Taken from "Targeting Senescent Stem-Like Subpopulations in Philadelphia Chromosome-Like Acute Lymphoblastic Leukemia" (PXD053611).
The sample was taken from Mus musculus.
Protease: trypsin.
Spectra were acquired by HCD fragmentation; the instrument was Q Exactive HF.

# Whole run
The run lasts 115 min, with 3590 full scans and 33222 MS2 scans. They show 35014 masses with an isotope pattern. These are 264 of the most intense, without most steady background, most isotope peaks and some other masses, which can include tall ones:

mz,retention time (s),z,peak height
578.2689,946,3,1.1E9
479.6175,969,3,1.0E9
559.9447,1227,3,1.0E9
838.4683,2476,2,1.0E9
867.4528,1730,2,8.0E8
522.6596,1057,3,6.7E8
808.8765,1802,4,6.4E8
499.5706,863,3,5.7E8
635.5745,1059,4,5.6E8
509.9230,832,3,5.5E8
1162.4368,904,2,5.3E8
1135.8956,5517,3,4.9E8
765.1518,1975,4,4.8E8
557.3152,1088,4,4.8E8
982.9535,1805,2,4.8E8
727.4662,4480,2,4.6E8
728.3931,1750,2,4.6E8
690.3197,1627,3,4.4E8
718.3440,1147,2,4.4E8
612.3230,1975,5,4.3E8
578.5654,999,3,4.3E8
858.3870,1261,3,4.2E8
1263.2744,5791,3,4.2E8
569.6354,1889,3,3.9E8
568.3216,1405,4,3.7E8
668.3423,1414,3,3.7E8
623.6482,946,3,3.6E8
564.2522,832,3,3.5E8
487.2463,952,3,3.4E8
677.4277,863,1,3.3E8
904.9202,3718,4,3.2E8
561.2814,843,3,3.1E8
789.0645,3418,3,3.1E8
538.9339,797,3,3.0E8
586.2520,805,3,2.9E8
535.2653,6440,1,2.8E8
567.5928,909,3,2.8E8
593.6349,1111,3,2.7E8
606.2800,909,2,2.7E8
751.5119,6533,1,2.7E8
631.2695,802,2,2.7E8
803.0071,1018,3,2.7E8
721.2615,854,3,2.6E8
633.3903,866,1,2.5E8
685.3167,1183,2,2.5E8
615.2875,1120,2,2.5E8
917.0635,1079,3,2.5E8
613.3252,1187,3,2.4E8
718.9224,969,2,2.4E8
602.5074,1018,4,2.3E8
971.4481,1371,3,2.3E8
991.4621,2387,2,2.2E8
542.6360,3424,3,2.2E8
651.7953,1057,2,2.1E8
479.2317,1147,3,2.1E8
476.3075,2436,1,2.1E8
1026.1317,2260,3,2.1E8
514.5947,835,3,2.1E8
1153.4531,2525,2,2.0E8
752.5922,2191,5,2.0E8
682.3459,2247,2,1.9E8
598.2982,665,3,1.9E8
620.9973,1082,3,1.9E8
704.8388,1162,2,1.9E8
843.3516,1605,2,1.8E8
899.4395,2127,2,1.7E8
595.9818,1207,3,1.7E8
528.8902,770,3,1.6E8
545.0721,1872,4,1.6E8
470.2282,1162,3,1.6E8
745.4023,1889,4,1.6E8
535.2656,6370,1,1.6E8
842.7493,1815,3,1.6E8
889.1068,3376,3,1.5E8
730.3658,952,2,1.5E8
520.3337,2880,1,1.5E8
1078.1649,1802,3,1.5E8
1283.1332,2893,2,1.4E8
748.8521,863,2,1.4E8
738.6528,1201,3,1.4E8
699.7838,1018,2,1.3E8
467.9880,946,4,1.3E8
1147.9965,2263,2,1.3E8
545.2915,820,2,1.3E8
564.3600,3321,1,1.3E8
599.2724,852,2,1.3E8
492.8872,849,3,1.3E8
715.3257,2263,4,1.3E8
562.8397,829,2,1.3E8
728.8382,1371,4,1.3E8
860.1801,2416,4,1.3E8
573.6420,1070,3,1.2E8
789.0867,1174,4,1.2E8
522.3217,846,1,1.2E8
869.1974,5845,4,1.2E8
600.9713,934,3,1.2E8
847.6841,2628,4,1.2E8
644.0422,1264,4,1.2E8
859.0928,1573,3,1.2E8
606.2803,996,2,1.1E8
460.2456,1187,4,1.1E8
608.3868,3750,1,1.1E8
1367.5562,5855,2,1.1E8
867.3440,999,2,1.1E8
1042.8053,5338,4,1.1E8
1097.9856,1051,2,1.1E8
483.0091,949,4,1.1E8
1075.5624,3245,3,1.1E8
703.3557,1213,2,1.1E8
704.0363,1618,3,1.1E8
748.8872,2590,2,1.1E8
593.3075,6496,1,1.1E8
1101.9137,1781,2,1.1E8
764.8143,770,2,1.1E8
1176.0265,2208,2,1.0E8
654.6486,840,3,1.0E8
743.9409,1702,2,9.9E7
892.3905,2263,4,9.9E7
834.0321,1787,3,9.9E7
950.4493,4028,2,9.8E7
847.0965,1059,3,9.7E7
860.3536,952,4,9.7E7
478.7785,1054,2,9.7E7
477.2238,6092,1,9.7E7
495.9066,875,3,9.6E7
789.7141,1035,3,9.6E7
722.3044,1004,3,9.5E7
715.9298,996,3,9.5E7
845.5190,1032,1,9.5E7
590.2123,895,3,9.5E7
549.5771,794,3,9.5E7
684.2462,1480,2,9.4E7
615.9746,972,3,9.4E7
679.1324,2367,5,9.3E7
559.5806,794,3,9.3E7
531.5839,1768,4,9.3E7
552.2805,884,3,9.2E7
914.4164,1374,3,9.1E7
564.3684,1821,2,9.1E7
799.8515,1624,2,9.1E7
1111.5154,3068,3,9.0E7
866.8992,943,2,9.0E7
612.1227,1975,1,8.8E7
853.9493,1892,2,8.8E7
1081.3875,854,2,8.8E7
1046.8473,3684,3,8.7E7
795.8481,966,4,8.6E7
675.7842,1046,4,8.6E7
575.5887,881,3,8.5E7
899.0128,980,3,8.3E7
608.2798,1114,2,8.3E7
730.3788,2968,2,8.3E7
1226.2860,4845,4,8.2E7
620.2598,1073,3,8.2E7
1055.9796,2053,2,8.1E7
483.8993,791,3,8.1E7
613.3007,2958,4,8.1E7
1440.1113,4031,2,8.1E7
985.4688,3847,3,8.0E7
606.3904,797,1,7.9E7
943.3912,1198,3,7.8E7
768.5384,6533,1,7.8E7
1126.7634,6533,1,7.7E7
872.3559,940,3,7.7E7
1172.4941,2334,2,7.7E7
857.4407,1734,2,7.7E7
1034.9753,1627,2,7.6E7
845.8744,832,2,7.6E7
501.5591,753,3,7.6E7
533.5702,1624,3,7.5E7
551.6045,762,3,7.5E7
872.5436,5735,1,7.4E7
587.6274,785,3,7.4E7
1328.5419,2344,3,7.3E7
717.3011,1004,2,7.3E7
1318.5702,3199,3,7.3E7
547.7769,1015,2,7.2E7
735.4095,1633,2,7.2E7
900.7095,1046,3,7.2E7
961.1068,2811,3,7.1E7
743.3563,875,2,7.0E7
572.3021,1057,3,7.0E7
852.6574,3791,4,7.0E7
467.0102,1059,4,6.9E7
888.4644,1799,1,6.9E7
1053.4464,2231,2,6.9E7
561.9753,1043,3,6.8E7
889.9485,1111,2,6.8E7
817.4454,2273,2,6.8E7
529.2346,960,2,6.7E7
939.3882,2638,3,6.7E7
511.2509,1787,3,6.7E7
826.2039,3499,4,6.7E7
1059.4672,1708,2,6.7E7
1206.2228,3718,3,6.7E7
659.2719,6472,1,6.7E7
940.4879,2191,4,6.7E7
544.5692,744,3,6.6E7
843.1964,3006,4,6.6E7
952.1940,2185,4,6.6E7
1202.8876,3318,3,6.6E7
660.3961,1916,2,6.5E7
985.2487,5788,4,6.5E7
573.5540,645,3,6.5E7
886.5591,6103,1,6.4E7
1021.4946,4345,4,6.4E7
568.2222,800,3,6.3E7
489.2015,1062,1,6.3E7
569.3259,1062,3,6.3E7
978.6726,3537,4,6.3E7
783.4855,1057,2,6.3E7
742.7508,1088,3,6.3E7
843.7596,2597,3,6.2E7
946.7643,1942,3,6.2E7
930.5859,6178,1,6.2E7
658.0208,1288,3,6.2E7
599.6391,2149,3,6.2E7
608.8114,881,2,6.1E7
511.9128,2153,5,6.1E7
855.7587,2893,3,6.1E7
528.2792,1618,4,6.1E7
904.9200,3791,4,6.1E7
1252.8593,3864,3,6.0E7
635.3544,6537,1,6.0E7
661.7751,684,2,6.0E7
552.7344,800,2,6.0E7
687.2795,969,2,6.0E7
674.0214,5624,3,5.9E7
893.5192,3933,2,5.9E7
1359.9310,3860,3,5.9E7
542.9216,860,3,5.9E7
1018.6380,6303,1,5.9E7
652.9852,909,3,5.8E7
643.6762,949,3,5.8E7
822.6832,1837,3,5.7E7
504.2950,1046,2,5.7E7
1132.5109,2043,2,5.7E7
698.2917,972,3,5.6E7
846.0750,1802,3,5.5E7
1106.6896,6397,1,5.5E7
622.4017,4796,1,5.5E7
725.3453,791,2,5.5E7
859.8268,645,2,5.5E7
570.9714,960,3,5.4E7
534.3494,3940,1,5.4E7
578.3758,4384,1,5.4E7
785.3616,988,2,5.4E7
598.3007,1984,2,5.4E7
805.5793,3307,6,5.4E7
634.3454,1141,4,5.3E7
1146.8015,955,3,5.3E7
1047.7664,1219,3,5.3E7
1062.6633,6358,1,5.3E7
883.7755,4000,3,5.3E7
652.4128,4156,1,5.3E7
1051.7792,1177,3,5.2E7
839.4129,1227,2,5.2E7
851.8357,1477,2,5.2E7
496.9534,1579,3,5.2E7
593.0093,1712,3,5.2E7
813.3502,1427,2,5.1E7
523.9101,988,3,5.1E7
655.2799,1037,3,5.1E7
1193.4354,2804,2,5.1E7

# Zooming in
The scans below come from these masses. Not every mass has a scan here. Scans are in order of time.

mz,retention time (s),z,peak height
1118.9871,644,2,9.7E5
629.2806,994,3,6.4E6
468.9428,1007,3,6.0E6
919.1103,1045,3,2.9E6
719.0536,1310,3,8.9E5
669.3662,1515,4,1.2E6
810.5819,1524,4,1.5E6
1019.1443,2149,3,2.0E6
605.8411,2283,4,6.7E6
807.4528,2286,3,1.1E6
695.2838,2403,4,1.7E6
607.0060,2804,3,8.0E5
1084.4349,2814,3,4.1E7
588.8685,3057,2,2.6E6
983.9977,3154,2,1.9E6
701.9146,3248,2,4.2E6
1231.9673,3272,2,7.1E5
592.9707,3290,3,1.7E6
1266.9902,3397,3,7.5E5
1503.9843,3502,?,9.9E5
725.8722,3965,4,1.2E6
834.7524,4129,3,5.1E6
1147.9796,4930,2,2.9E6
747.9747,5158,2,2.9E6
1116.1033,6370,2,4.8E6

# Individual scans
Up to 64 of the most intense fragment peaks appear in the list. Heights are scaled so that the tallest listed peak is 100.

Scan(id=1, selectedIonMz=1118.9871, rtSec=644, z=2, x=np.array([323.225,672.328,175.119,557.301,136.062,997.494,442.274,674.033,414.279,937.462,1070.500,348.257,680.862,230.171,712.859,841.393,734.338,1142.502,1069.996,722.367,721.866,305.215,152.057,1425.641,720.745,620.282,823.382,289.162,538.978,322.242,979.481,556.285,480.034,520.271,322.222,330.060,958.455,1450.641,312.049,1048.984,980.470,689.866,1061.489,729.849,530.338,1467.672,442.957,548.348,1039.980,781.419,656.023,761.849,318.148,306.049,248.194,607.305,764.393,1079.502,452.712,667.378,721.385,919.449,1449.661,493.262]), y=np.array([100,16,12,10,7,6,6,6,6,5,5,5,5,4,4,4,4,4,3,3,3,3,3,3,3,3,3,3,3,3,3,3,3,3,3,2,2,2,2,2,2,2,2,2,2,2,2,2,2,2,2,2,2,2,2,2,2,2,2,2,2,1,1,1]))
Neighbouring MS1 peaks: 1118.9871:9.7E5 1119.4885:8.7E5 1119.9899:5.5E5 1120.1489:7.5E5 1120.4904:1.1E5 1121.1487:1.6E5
Annotated peaks:
175.119	y1+
305.215	intact tag
414.279	a1+
442.274	b1+
557.301	b2+
667.378	y6+
672.328	b3+
734.338	y14-H3PO4++
764.393	y7-NH3+
781.419	y7+
958.455	b6+
979.481	y9-H2O+
980.470	y9-NH3+
997.494	y9+
1069.996	precursor-H3PO4++
1070.500	precursor-H3PO4++ iso1
1142.502	b8-H3PO4+
1467.672	y14-H3PO4+
Best hit: [TMTpro]-HDDGTQS[Phospho]DSENAGAHRR
ID confidence: 85%
Other contenders: [TMTpro]-HDDGT[Phospho]QSDSENAGAHRR, probability 10%

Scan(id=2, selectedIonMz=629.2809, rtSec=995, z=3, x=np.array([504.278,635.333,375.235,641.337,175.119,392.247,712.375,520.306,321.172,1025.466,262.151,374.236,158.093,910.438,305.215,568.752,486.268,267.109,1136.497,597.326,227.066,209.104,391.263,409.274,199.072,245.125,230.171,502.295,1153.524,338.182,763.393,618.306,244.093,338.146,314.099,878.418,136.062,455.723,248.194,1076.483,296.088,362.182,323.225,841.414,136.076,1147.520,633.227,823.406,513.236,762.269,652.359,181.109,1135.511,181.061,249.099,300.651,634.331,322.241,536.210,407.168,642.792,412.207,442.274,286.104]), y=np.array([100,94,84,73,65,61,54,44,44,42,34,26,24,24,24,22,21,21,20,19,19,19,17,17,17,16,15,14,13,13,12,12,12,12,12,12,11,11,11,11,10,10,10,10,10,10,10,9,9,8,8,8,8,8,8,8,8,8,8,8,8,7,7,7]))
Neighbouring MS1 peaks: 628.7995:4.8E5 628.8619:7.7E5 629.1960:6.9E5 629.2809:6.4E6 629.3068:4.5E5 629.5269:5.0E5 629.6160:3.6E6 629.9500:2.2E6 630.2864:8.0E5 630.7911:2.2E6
Annotated peaks:
158.093	y1-NH3+
175.119	y1+
181.109	int AH-CO
209.104	int AH
244.093	int QD
245.125	y2-NH3+
249.099	int HE-H2O
262.151	y2+
267.109	int HE
305.215	intact tag
321.172	y5++
338.146	int EAH
375.235	y3+
392.247	b1+
412.207	y7-H2O++
455.723	y8-H3PO4++
486.268	y4-H2O+
502.295	b2-H2O+
504.278	y4+
513.236	y9-H3PO4++
520.306	b2+
618.306	b3-NH3+
635.333	b3+
641.337	y5+
642.792	b9-H3PO4++
712.375	y6+
763.393	b4+
823.406	y7-H2O+
841.414	y7+
878.418	b5+
910.438	y8-H3PO4+
1025.466	y9-H3PO4+
1076.483	b7-H3PO4+
1147.520	b8-H3PO4+
1153.524	y10-H3PO4+
Best hit: [TMTpro]-SQDQDS[Phospho]EAHELSR
ID confidence: 99%
Other contenders: none in contention

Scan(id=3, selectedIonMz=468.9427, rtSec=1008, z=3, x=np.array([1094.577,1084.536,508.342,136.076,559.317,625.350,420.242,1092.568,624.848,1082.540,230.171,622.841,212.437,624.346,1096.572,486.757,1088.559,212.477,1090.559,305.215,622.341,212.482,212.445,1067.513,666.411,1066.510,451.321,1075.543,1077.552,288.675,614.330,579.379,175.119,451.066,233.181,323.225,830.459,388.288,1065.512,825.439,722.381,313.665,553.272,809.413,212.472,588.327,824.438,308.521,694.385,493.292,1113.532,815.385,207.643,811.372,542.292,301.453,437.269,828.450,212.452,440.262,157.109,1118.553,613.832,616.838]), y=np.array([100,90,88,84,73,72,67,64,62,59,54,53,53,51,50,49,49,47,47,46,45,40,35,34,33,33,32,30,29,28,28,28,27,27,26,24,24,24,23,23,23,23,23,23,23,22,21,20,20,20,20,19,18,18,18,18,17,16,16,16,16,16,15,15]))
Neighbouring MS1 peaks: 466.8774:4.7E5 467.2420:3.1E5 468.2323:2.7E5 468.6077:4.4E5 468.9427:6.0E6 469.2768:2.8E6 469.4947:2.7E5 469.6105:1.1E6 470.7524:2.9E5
Annotated peaks:
136.076	imm Y
288.675	b2++
305.215	intact tag
420.242	b1+
451.321	y1+
493.292	y6++
508.342	y2+
559.317	b2-NH3+
579.379	y3+
666.411	y4+
722.381	b3-NH3+
809.413	b4-NH3+
Best hit: [TMTpro]-DRYSAGK[TMTpro]
ID confidence: 99%
Other contenders: none in contention

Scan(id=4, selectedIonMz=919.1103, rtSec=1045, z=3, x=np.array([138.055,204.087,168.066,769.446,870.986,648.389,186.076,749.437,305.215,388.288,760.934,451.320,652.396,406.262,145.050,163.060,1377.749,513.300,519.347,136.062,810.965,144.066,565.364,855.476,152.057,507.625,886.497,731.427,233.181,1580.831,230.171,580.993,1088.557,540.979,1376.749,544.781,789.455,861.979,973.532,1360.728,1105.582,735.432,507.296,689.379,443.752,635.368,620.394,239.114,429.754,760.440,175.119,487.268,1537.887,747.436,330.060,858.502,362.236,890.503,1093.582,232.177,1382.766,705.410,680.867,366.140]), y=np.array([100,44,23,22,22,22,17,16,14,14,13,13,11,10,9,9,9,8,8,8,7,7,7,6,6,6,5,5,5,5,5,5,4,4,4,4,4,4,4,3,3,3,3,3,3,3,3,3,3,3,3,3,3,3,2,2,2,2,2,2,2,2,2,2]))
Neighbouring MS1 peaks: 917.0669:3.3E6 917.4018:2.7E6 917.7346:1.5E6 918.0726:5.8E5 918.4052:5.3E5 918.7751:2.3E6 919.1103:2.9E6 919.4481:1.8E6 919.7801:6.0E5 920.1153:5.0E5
Annotated peaks:
138.055	oxonium HexNAc fragment
144.066	oxonium HexNAc fragment
168.066	oxonium HexNAc-2H2O
186.076	oxonium HexNAc-H2O
204.087	oxonium HexNAc
239.114	int TH
305.215	intact tag
366.140	oxonium HexHexNAc
406.262	b1+
443.752	b5++
451.320	y1+
487.268	b6++
513.300	Y0+++
519.347	b2+
565.364	y2+
580.993	Y1+++
620.394	a3+
635.368	y3-NH3+
648.389	b3+
652.396	y3+
731.427	b4-H2O+
749.437	b4+
769.446	Y0++
789.455	y4+
858.502	a5+
870.986	Y1++
886.497	b5+
890.503	y5+
973.532	b6+
1537.887	Y0+
Best hit: [TMTpro]-TLETHSN[Glycan:HexNAc2Hex5]K[TMTpro] selected as M+1
ID confidence: 90%
Other contenders: none in contention

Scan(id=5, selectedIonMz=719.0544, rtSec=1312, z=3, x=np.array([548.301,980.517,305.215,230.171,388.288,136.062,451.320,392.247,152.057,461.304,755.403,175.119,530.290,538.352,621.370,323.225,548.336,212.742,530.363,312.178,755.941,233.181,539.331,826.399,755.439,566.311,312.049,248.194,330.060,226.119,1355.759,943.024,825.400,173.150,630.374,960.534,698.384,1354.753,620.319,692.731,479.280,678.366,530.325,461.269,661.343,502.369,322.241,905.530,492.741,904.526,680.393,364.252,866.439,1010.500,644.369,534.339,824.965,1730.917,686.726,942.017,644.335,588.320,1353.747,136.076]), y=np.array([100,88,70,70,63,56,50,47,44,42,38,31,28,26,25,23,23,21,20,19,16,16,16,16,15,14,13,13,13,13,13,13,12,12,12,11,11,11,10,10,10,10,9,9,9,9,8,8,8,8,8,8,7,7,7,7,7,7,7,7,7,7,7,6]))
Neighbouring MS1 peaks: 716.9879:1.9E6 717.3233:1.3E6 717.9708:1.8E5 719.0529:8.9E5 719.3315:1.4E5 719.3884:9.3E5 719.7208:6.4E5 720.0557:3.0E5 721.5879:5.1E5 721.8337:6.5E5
Annotated peaks:
305.215	intact tag
364.252	a1+
392.247	b1+
451.320	y1+
461.269	b2-H2O+
479.280	b2+
538.352	y2+
539.331	b5-H3PO4++
548.301	b3-H3PO4+
588.320	b5++
680.393	b8-H3PO4++
698.384	y3+
755.403	y4+
755.439	y8++
755.941	y8++ iso1
866.439	y5-NH3+
980.517	y6+
Best hit: [TMTpro]-SSS[Phospho]PK[TMTpro]PQGC[Carbamidomethyl]SK[TMTpro]
ID confidence: 98%
Other contenders: none in contention

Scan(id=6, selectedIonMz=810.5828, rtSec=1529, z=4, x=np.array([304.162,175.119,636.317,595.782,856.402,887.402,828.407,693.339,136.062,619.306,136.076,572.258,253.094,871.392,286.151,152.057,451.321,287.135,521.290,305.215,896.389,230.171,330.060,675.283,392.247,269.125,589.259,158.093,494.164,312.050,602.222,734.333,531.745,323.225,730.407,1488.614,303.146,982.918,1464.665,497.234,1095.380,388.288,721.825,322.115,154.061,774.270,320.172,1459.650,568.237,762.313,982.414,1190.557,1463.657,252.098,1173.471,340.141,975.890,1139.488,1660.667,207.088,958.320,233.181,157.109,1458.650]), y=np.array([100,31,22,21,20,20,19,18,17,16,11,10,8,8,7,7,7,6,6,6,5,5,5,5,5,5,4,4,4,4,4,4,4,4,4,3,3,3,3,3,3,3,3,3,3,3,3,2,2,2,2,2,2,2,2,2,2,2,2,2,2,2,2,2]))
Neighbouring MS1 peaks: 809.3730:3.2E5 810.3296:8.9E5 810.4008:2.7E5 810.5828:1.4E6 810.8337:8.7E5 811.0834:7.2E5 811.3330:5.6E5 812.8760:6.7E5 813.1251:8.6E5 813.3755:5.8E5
Annotated peaks:
136.076	imm Y
157.109	y1-H2O+
158.093	y1-NH3+
175.119	y1+
253.094	int HD
286.151	y2-H2O+
287.135	y2-NH3+
304.162	y2+
305.215	intact tag
320.172	int YR
392.247	b1+
497.234	b6++
521.290	b2+
531.745	b7-H3PO4++
572.258	int HDYR
589.259	b8-H3PO4++
595.782	y9++
619.306	y5+
636.317	b3+
675.283	b10-H3PO4++
693.339	b4+
721.825	y11++
734.333	y6+
828.407	a5+
856.402	b5+
871.392	y7+
896.389	y14++
975.890	b15-H3PO4++
982.414	y16++
982.918	y16++ iso1
1190.557	y9+
Best hit: [TMTpro]-SEDGYHS[Phospho]DGDYGEHDYRHDISDER selected as M+1
ID confidence: 99%
Other contenders: none in contention

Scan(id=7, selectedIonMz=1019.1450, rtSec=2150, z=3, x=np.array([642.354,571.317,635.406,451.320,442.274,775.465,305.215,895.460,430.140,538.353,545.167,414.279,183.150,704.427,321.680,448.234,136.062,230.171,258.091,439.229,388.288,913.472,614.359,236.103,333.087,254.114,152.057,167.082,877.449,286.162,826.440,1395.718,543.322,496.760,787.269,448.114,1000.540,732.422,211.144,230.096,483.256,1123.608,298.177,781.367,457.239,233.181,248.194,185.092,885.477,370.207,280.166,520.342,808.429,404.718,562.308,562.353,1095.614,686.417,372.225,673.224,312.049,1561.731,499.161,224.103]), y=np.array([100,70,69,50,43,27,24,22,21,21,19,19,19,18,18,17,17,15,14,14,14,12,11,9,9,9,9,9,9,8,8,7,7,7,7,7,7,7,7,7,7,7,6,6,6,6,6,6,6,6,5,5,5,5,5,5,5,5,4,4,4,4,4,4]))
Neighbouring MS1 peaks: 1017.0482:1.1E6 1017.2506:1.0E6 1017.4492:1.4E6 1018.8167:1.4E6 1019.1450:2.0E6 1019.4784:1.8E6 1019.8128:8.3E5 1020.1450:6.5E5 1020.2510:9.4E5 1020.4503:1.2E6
Annotated peaks:
167.082	int PS-H2O
183.150	int PL-CO
185.092	int PS
211.144	int PL
230.096	int PC[Carbamidomethyl]-CO
258.091	int PC[Carbamidomethyl]
280.166	int SPL-H2O
286.162	b2++
298.177	int SPL
305.215	intact tag
321.680	b3++
333.087	int C[Carbamidomethyl]GD
370.207	b4++
404.718	b5-H2O++
414.279	a1+
430.140	int PC[Carbamidomethyl]GD
442.274	b1+
448.114	int C[Carbamidomethyl]GDD
448.234	b6-H2O++
451.320	y1+
457.239	b6++
483.256	int PLSGQ
496.760	b7-H2O++
520.342	y2-H2O+
538.353	y2+
543.322	a2+
545.167	int PC[Carbamidomethyl]GDD
562.308	b8++
571.317	b2+
614.359	a3+
635.406	y3+
642.354	b3+
673.224	int PC[Carbamidomethyl]GDDQ
704.427	y4-H3PO4+
775.465	y5-H3PO4+
781.367	y12-H3PO4++
808.429	b5-H2O+
826.440	b5+
885.477	a6+
895.460	b6-H2O+
913.472	b6+
1095.614	a8+
1123.608	b8+
1395.718	b11+
1561.731	y12-H3PO4+
Best hit: [TMTpro]-HEAPSSPLSGQPC[Carbamidomethyl]GDDQNAS[Phospho]PSK[TMTpro] selected as M+1
ID confidence: 99%
Other contenders: none in contention

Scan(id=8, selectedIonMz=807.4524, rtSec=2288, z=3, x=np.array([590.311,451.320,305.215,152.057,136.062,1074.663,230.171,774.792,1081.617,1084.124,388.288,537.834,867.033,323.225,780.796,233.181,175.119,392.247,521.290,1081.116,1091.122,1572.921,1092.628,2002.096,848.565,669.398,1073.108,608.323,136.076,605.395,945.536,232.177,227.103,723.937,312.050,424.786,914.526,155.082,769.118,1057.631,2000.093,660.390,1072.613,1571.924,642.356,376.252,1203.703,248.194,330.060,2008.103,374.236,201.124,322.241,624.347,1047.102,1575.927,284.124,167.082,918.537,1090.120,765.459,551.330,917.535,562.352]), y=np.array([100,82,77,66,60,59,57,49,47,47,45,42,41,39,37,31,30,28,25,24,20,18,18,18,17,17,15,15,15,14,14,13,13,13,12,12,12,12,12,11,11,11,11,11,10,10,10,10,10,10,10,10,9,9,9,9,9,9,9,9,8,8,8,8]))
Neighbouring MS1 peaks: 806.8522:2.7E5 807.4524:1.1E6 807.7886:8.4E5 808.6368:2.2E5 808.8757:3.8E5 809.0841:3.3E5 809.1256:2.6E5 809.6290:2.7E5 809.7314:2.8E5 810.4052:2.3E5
Annotated peaks:
305.215	intact tag
392.247	b1+
424.786	y4++
451.320	y1+
521.290	b2+
537.834	y6++
590.311	b3-H3PO4+
624.347	int PEQLR
774.792	precursor-H3PO4+++
848.565	y4+
867.033	y9++
1057.631	y6-NH3+
1074.663	y6+
1203.703	y7+
Best hit: [TMTpro]-SES[Phospho]PK[TMTpro]EPEQLRK[TMTpro]
ID confidence: 99%
Other contenders: none in contention

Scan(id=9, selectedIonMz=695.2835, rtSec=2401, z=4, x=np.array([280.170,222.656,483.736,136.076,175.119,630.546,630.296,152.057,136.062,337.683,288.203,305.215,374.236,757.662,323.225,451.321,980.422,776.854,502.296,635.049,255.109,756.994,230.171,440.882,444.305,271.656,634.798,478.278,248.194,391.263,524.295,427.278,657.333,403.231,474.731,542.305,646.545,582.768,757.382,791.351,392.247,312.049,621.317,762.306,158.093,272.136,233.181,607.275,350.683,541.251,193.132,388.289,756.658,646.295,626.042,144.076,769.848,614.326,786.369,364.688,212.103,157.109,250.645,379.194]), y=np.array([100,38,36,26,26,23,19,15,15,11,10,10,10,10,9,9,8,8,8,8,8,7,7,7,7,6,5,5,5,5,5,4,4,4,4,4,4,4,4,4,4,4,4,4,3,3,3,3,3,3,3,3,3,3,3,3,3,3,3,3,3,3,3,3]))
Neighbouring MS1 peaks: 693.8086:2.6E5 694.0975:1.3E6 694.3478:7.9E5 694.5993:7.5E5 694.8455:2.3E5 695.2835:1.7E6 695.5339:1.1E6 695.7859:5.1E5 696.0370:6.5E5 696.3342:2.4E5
Annotated peaks:
136.076	imm Y
157.109	y1-H2O+
158.093	y1-NH3+
175.119	y1+
222.656	y3++
271.656	y4-NH3++
272.136	int DR
280.170	y4++
288.203	y2+
305.215	intact tag
337.683	y5++
427.278	y3-NH3+
444.305	y3+
474.731	y7-H2O++
483.736	y7++
502.296	b2-H3PO4+
541.251	y8++
542.305	y4-NH3+
657.333	y5-NH3+
786.369	y6-NH3+
Best hit: [TMTpro]-S[Phospho]QES[Phospho]GYYDRM[Oxidation]DYEDDRLR
ID confidence: 20%
Other contenders: [TMTpro]-SQES[Phospho]GY[Phospho]YDRM[Oxidation]DYEDDRLR, probability 20%; [TMTpro]-S[Phospho]QESGY[Phospho]YDRM[Oxidation]DYEDDRLR, probability 15%; [TMTpro]-SQES[Phospho]GYY[Phospho]DRM[Oxidation]DYEDDRLR, probability 15%; another sequence or form, probability 30%

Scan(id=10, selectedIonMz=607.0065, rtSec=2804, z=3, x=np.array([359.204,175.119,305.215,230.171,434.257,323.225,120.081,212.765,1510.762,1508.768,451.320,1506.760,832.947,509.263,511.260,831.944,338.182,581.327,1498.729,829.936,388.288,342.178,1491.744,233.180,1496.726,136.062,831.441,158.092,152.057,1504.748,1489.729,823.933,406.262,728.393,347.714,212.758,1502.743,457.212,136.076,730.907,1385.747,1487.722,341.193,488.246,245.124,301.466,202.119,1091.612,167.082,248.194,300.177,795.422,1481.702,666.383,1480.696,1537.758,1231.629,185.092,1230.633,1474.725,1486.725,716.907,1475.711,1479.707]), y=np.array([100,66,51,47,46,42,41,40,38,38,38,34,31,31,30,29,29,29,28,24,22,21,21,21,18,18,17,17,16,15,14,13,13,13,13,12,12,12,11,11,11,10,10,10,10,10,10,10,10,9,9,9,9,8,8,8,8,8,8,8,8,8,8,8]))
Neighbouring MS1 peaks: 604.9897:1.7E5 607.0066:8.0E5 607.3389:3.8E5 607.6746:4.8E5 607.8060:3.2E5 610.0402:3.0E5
Annotated peaks:
120.081	imm F
158.092	y1-NH3+
175.119	y1+
245.124	y2-NH3+
305.215	intact tag
341.193	y3-H2O+
342.178	y3-NH3+
359.204	y3+
406.262	a1+
434.257	b1+
488.246	y4+
581.327	b2+
666.383	b6++
728.393	b3+
730.907	b7++
1091.612	y7+
1385.747	y9+
Best hit: [TMTpro]-EFFNGK[TMTpro]EPSR
ID confidence: 99%
Other contenders: none in contention

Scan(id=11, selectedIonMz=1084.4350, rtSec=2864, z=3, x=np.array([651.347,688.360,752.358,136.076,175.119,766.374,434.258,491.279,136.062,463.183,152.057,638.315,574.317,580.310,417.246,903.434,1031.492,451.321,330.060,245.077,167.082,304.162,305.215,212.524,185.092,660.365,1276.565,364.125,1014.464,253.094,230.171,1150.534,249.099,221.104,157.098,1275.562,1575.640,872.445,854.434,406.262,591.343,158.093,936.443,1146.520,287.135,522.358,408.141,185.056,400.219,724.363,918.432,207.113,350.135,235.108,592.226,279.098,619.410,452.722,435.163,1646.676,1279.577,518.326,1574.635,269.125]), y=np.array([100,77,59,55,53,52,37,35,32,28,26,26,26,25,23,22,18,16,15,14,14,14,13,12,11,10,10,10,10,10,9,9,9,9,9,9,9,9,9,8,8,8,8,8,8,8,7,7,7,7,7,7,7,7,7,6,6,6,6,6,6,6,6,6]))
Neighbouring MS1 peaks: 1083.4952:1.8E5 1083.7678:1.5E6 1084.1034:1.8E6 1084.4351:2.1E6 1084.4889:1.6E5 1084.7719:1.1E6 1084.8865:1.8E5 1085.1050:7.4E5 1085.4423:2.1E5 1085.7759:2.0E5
Annotated peaks:
136.076	imm Y
158.093	y1-NH3+
175.119	y1+
207.113	int YA-CO
235.108	int YA
245.077	int DE
253.094	int HD
269.125	int NPG
279.098	int DY
287.135	y2-NH3+
304.162	y2+
305.215	intact tag
350.135	int DYA
400.219	y3-NH3+
406.262	a1+
417.246	y3+
434.258	b1+
491.279	b2+
580.310	y4+
651.347	y5+
766.374	y6+
903.434	y7+
1014.464	y8-NH3+
1031.492	y8+
1146.520	y9+
1275.562	y10+
1276.565	y10+ iso1
1574.635	y13-H3PO4+
1575.640	y13-H3PO4+ iso1
Best hit: [TMTpro]-EGINPGY[Phospho]DDYADS[Phospho]DEDQHDAYLER
ID confidence: 45%
Other contenders: [TMTpro]-EGINPGY[Phospho]DDY[Phospho]ADSDEDQHDAYLER, probability 40%; [TMTpro]-EGINPGYDDY[Phospho]ADS[Phospho]DEDQHDAYLER, probability 10%

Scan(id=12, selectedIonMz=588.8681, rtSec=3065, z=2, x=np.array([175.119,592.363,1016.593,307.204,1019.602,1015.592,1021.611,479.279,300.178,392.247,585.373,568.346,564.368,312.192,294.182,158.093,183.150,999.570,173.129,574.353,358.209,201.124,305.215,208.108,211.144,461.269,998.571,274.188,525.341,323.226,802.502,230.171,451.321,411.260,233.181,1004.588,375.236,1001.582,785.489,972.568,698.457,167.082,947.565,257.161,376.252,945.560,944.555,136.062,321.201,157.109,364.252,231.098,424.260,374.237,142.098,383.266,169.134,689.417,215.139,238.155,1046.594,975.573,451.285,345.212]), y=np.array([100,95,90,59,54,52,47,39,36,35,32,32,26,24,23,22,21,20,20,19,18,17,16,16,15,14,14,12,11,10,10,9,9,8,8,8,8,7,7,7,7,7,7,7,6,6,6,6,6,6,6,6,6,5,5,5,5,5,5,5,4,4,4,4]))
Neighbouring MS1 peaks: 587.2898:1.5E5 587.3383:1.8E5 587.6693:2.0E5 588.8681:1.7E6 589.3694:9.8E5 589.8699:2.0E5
Annotated peaks:
157.109	y1-H2O+
158.093	y1-NH3+
173.129	int SI-CO
175.119	y1+
183.150	int IP-CO
201.124	int SI
211.144	int IP
215.139	int IT
257.161	y2-NH3+
274.188	y2+
294.182	int PIT-H2O
305.215	intact tag
312.192	int PIT
358.209	y3-NH3+
364.252	a1+
375.236	y3+
392.247	b1+
411.260	int SIPI
451.285	a2+
461.269	b2-H2O+
479.279	b2+
564.368	a3+
568.346	y5-NH3+
574.353	b3-H2O+
585.373	y5+
592.363	b3+
689.417	b4+
698.457	y6+
785.489	y7+
802.502	b5+
Best hit: [TMTpro]-SSIPITVR
ID confidence: 99%
Other contenders: none in contention

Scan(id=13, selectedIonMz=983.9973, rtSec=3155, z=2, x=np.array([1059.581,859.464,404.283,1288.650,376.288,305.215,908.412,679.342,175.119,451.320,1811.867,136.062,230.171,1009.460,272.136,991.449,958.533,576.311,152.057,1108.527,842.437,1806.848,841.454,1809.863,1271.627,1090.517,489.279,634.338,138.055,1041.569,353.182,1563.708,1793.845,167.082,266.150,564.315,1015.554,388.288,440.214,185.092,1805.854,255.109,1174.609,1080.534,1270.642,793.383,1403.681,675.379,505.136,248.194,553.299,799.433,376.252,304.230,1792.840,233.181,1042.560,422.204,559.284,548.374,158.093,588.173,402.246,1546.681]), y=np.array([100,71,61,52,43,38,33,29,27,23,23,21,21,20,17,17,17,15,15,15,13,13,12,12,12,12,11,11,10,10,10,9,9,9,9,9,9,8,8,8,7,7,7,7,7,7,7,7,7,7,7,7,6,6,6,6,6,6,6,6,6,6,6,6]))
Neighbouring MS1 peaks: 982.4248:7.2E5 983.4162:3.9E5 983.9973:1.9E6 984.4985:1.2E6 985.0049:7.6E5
Annotated peaks:
158.093	y1-NH3+
167.082	int PS-H2O
175.119	y1+
185.092	int PS
272.136	y2-NH3+
305.215	intact tag
376.288	a1+
402.246	y3+
404.283	b1+
489.279	y4+
505.136	int C[Carbamidomethyl]DND
559.284	y5-NH3+
564.315	b2+
576.311	y5+
675.379	y6+
679.342	b3+
793.383	b4+
841.454	y8-H2O+
842.437	y8-NH3+
859.464	y8+
908.412	b5+
958.533	y9+
991.449	b6-H2O+
1009.460	b6+
1041.569	y10-H2O+
1042.560	y10-NH3+
1059.581	y10+
1080.534	a7+
1090.517	b7-H2O+
1108.527	b7+
1174.609	y11+
1270.642	y12-H2O+
1271.627	y12-NH3+
1288.650	y12+
1403.681	y13+
1546.681	y14-NH3+
1563.708	y14+
Best hit: [TMTpro]-VC[Carbamidomethyl]DNDTVPSVSSINR
ID confidence: 99%
Other contenders: none in contention

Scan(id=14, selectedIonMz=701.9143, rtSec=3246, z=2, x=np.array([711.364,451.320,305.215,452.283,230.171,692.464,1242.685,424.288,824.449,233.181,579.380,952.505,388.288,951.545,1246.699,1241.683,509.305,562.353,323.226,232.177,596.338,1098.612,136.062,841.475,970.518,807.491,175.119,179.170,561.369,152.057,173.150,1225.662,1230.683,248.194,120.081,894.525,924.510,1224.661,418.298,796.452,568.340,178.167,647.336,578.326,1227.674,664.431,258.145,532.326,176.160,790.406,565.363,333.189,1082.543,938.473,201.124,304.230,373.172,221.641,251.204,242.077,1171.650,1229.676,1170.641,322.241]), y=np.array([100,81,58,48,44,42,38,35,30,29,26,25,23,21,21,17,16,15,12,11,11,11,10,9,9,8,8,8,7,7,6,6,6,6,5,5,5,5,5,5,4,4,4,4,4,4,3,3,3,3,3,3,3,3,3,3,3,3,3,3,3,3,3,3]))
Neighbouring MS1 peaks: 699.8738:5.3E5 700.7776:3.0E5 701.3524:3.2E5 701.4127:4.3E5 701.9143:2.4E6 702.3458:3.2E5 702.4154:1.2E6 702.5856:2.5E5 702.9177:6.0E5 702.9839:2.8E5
Annotated peaks:
120.081	imm F
305.215	intact tag
373.172	int GSDL
424.288	a1+
451.320	y1+
452.283	b1+
509.305	b2+
561.369	y2-H2O+
562.353	y2-NH3+
568.340	a3+
578.326	b3-H2O+
579.380	y2+
596.338	b3+
692.464	y3+
711.364	b4+
796.452	a5+
807.491	y4+
824.449	b5+
894.525	y5+
924.510	a6+
951.545	y6+
952.505	b6+
Best hit: [TMTpro]-FGSDLQK[TMTpro]
ID confidence: 99%
Other contenders: none in contention

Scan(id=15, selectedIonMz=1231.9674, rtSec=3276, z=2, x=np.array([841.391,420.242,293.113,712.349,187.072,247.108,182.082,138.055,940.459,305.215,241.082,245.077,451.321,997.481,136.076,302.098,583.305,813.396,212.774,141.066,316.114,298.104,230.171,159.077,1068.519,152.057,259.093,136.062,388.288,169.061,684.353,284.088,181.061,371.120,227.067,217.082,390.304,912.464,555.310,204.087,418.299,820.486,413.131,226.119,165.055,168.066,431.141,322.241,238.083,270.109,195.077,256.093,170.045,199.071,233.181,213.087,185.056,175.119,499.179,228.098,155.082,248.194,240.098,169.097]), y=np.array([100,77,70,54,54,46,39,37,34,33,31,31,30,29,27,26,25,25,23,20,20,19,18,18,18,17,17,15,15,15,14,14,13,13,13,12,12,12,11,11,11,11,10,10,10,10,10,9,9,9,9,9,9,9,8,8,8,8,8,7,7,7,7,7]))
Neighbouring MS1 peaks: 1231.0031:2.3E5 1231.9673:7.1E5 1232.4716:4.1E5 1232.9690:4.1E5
Annotated peaks:
136.076	imm Y
182.082	y1+
284.088	int EGD-H2O
293.113	y2-H2O+
298.104	int EGE-H2O
302.098	int EGD
305.215	intact tag
316.114	int EGE
420.242	b1+
431.141	int DEGE
555.310	a2+
583.305	b2+
684.353	a3+
712.349	b3+
813.396	a4+
841.391	b4+
912.464	a5+
940.459	b5+
997.481	b6+
1068.519	b7+
Best hit: [TMTpro]-DYEEVGADS[Phospho]AEGDDEGEEY
ID confidence: 90%
Other contenders: none in contention

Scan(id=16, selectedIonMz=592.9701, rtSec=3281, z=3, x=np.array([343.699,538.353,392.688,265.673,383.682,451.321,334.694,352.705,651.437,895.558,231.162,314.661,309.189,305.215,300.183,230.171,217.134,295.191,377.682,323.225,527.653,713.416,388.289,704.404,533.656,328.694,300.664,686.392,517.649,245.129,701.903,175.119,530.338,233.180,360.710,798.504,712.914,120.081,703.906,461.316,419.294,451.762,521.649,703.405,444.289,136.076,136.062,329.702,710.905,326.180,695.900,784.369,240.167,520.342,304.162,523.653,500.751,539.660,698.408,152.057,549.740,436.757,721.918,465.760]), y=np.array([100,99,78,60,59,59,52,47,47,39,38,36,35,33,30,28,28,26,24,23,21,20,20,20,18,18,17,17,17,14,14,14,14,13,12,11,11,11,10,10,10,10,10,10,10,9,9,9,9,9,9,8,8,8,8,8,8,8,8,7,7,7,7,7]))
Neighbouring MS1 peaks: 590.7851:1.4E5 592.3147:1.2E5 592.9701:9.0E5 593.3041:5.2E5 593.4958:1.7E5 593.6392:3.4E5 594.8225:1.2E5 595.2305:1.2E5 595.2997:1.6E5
Annotated peaks:
120.081	imm F
231.162	b1++
265.673	b2-H3PO4++
305.215	intact tag
309.189	b3-H3PO4++
314.661	b2++
392.688	b4-H3PO4++
451.321	y1+
461.316	b1+
520.342	y2-H2O+
530.338	b2-H3PO4+
538.353	y2+
651.437	y3+
784.369	b4-H3PO4+
798.504	y4+
895.558	y5+
Best hit: [TMTpro]-RS[Phospho]SS[Phospho]PFLSK[TMTpro]
ID confidence: 95%
Other contenders: none in contention

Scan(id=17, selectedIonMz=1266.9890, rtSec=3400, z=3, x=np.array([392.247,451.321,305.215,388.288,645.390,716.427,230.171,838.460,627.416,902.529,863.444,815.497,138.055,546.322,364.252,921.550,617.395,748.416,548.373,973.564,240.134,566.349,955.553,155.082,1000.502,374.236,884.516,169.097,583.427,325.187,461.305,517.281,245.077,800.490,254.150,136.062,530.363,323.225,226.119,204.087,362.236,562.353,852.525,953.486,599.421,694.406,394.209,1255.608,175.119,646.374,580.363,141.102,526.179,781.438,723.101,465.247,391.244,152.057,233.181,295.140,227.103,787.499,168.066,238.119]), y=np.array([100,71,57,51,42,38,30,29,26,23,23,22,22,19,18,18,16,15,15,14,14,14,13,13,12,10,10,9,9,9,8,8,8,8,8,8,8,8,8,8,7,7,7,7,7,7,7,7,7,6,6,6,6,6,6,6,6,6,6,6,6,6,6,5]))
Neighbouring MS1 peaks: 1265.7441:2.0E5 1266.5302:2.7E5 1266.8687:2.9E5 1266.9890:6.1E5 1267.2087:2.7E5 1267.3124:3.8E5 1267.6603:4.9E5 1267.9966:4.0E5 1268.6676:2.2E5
Annotated peaks:
141.102	int AP-CO
155.082	int PG
169.097	int AP
226.119	int PQ
254.150	int PGV
305.215	intact tag
325.187	int PGVA
364.252	a1+
392.247	b1+
451.321	y1+
461.305	a2+
530.363	int PK[TMTpro]
546.322	b3+
566.349	y2+
617.395	a4+
627.416	int PPK[TMTpro]
645.390	b4+
694.406	y3+
716.427	b5+
781.438	y4+
787.499	a6+
800.490	b11++
815.497	b6+
838.460	y5+
852.525	int PPK[TMTpro]PQ
884.516	b7-H2O+
902.529	b7+
953.486	y6+
955.553	b8-H2O+
973.564	b8+
1255.608	y9+
Best hit: [TMTpro]-SPGVAVSAPPK[TMTpro]PQS[Phospho]PAQNAASSQDGSQDK[TMTpro]
ID confidence: 95%
Other contenders: none in contention

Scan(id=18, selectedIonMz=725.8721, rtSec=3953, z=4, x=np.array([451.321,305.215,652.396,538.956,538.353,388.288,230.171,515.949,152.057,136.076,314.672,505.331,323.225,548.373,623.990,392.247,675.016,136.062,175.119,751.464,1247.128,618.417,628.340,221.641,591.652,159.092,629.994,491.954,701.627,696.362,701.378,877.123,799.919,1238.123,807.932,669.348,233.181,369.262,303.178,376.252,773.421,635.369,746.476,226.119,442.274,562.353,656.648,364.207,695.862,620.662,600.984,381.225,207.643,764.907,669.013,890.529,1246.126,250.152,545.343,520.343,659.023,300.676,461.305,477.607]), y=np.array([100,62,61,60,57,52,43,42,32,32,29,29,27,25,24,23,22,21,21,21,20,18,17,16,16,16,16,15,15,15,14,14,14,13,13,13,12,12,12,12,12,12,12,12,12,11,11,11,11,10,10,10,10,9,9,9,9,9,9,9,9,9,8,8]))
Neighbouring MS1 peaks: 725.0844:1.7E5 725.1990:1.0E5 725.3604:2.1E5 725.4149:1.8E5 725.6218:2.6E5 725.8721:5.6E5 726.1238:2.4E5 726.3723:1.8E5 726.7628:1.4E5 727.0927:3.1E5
Annotated peaks:
136.076	imm Y
159.092	imm W
305.215	intact tag
392.247	b1+
451.321	y1+
477.607	b9+++
505.331	b2+
515.949	b10+++
520.343	y2-H2O+
538.353	y2+
618.417	b3+
635.369	y3-NH3+
652.396	y3+
746.476	b4+
751.464	y4+
764.907	b10-NH3++
773.421	b10++
807.932	b11-H3PO4++
Best hit: [TMTpro]-SILQEENRRDS[Phospho]WSYVNSK[TMTpro] selected as M+1
ID confidence: 85%
Other contenders: [TMTpro]-SILQEENRRDSWS[Phospho]YVNSK[TMTpro] selected as M+1, probability 10%

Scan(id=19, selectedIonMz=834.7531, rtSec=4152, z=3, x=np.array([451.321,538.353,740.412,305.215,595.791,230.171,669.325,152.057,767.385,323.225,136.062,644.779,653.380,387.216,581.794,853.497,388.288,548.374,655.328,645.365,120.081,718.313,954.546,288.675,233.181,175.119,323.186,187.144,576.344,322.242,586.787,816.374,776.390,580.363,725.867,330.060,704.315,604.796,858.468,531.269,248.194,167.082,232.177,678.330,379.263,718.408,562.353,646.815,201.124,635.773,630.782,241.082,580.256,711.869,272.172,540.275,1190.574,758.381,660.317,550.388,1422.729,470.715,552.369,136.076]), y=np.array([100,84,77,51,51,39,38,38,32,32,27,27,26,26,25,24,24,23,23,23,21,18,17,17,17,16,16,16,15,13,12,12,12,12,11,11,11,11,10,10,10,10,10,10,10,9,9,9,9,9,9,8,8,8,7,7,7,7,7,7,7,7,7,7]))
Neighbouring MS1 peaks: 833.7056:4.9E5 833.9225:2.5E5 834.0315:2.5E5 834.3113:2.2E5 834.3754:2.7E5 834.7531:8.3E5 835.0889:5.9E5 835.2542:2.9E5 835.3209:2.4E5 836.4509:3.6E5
Annotated peaks:
120.081	imm F
201.124	int IS
288.675	b2++
305.215	intact tag
323.186	b3-H3PO4++
387.216	b4-H3PO4++
451.321	y1+
470.715	b5-H2O++
531.269	b7-H3PO4++
538.353	y2+
576.344	b2+
580.256	b7++
595.791	b8-H3PO4++
635.773	b8-H2O++
644.779	b8++
645.365	b3-H3PO4+
653.380	y3+
669.325	b9-H3PO4++
718.313	b9++
725.867	b10-H3PO4++
740.412	y4+
776.390	b11-H3PO4++
816.374	b11-H2O++
853.497	y5+
954.546	y6+
1190.574	b8-H3PO4+
Best hit: [TMTpro]-RDS[Phospho]QSSNEFLTISDSK[TMTpro]
ID confidence: 98%
Other contenders: none in contention

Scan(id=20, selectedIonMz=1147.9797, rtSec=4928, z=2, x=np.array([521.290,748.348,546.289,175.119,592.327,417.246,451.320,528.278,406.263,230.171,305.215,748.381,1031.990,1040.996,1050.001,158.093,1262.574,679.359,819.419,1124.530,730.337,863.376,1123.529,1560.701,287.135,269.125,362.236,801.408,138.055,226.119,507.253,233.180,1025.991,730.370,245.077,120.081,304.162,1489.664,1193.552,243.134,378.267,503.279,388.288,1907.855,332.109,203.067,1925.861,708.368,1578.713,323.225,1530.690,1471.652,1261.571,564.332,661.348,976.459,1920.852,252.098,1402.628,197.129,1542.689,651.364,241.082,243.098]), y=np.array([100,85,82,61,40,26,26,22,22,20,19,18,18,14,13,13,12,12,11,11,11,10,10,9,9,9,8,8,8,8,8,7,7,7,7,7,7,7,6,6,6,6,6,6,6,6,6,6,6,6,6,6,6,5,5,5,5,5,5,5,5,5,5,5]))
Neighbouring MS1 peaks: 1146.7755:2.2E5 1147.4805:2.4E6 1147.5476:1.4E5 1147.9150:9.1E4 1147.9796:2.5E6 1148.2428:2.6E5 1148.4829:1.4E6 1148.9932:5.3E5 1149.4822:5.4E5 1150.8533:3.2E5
Annotated peaks:
120.081	imm F
158.093	y1-NH3+
175.119	y1+
203.067	int DS
243.134	int EL
245.077	int DE
287.135	y2-NH3+
304.162	y2+
305.215	intact tag
332.109	int SDE
378.267	a1+
406.263	b1+
417.246	y3+
503.279	b2-H2O+
521.290	b2+
528.278	y4-H2O+
546.289	y4+
564.332	a3+
592.327	b3+
651.364	a4+
661.348	b4-H2O+
679.359	b4+
730.337	y6-H2O+
748.348	y6+
748.381	b5-H3PO4+
819.419	b6-H3PO4+
863.376	y7+
976.459	y8+
1123.529	y9+
1124.530	y9+ iso1
Best hit: [TMTpro]-TDASS[Phospho]ASS[Phospho]FLDSDELER selected as M+1
ID confidence: 45%
Other contenders: [TMTpro]-TDASS[Phospho]AS[Phospho]SFLDSDELER selected as M+1, probability 40%; [TMTpro]-TDASSAS[Phospho]S[Phospho]FLDSDELER selected as M+1, probability 15%

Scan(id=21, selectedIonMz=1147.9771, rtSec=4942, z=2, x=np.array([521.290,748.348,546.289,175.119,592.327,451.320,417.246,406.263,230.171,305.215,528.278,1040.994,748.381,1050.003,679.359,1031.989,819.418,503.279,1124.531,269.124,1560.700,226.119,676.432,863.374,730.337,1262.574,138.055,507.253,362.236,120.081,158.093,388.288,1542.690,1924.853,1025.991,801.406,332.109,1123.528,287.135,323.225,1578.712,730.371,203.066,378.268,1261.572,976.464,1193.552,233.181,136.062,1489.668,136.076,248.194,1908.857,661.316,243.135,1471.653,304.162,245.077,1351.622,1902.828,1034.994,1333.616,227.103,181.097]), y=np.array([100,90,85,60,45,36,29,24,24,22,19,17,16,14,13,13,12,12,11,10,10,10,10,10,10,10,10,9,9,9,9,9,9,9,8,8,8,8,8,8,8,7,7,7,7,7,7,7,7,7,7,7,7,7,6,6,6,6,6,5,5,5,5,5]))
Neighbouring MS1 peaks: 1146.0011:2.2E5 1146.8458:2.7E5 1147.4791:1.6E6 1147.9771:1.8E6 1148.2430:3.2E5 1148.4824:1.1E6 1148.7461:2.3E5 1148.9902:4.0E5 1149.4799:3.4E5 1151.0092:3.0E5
Annotated peaks:
120.081	imm F
158.093	y1-NH3+
175.119	y1+
203.066	int DS
243.135	int EL
245.077	int DE
287.135	y2-NH3+
304.162	y2+
305.215	intact tag
332.109	int SDE
378.268	a1+
406.263	b1+
417.246	y3+
503.279	b2-H2O+
521.290	b2+
528.278	y4-H2O+
546.289	y4+
592.327	b3+
661.316	y5+
679.359	b4+
730.337	y6-H2O+
748.348	y6+
748.381	b5-H3PO4+
819.418	b6-H3PO4+
863.374	y7+
976.464	y8+
1123.528	y9+
1124.531	y9+ iso1
Best hit: [TMTpro]-TDASS[Phospho]ASS[Phospho]FLDSDELER selected as M+1
ID confidence: 45%
Other contenders: [TMTpro]-TDASS[Phospho]AS[Phospho]SFLDSDELER selected as M+1, probability 35%; [TMTpro]-TDASSAS[Phospho]S[Phospho]FLDSDELER selected as M+1, probability 15%

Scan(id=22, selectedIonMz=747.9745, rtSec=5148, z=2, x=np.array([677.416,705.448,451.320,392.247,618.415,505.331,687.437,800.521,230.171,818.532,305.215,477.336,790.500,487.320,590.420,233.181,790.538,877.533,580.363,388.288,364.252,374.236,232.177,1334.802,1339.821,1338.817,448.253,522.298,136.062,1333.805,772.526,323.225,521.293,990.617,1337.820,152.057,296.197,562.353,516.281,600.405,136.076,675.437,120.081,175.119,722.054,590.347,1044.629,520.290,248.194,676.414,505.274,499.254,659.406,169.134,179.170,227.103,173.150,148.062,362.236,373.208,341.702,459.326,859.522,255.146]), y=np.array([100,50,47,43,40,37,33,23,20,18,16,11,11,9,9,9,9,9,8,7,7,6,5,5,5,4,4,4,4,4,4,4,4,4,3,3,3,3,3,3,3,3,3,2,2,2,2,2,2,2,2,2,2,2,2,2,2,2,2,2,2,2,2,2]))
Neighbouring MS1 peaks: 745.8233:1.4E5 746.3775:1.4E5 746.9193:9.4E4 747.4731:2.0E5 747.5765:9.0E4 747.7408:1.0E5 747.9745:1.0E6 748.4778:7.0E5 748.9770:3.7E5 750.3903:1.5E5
Annotated peaks:
227.103	int PE
305.215	intact tag
364.252	a1+
392.247	b1+
451.320	y1+
477.336	a2+
487.320	b2-H2O+
505.331	b2+
562.353	y2-H2O+
580.363	y2+
590.420	a3+
600.405	b3-H2O+
618.415	b3+
659.406	y3-H2O+
677.416	y3+
687.437	b4-H2O+
705.448	b4+
790.500	y4+
790.538	a5+
800.521	b5-H2O+
818.532	b5+
859.522	y5-H2O+
877.533	y5+
990.617	y6+
1044.629	b7+
Best hit: [TMTpro]-SLLSLPEK[TMTpro]
ID confidence: 99%
Other contenders: none in contention

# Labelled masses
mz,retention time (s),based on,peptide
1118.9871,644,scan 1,[TMTpro]-HDDGTQS[Phospho]DSENAGAHRR (site uncertain)
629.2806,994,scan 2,[TMTpro]-SQDQDS[Phospho]EAHELSR
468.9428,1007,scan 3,[TMTpro]-DRYSAGK[TMTpro]
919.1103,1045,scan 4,[TMTpro]-TLETHSN[Glycan:HexNAc2Hex5]K[TMTpro] selected as M+1
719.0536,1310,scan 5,[TMTpro]-SSS[Phospho]PK[TMTpro]PQGC[Carbamidomethyl]SK[TMTpro]
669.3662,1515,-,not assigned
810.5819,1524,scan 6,[TMTpro]-SEDGYHS[Phospho]DGDYGEHDYRHDISDER selected as M+1
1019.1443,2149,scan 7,[TMTpro]-HEAPSSPLSGQPC[Carbamidomethyl]GDDQNAS[Phospho]PSK[TMTpro] selected as M+1
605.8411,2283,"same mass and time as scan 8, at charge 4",[TMTpro]-SES[Phospho]PK[TMTpro]EPEQLRK[TMTpro]
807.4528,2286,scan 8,[TMTpro]-SES[Phospho]PK[TMTpro]EPEQLRK[TMTpro]
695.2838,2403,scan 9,[TMTpro]-S[Phospho]QES[Phospho]GYYDRM[Oxidation]DYEDDRLR (only a guess)
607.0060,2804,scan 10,[TMTpro]-EFFNGK[TMTpro]EPSR
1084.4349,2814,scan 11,[TMTpro]-EGINPGY[Phospho]DDYADS[Phospho]DEDQHDAYLER (site uncertain)
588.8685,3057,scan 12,[TMTpro]-SSIPITVR
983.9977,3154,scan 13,[TMTpro]-VC[Carbamidomethyl]DNDTVPSVSSINR
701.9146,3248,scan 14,[TMTpro]-FGSDLQK[TMTpro]
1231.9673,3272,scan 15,[TMTpro]-DYEEVGADS[Phospho]AEGDDEGEEY
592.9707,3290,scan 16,[TMTpro]-RS[Phospho]SS[Phospho]PFLSK[TMTpro]
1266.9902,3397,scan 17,[TMTpro]-SPGVAVSAPPK[TMTpro]PQS[Phospho]PAQNAASSQDGSQDK[TMTpro]
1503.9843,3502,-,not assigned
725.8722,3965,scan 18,[TMTpro]-SILQEENRRDS[Phospho]WSYVNSK[TMTpro] selected as M+1 (site uncertain)
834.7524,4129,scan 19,[TMTpro]-RDS[Phospho]QSSNEFLTISDSK[TMTpro]
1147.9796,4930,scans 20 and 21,[TMTpro]-TDASS[Phospho]ASS[Phospho]FLDSDELER selected as M+1 (site uncertain)
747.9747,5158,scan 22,[TMTpro]-SLLSLPEK[TMTpro]
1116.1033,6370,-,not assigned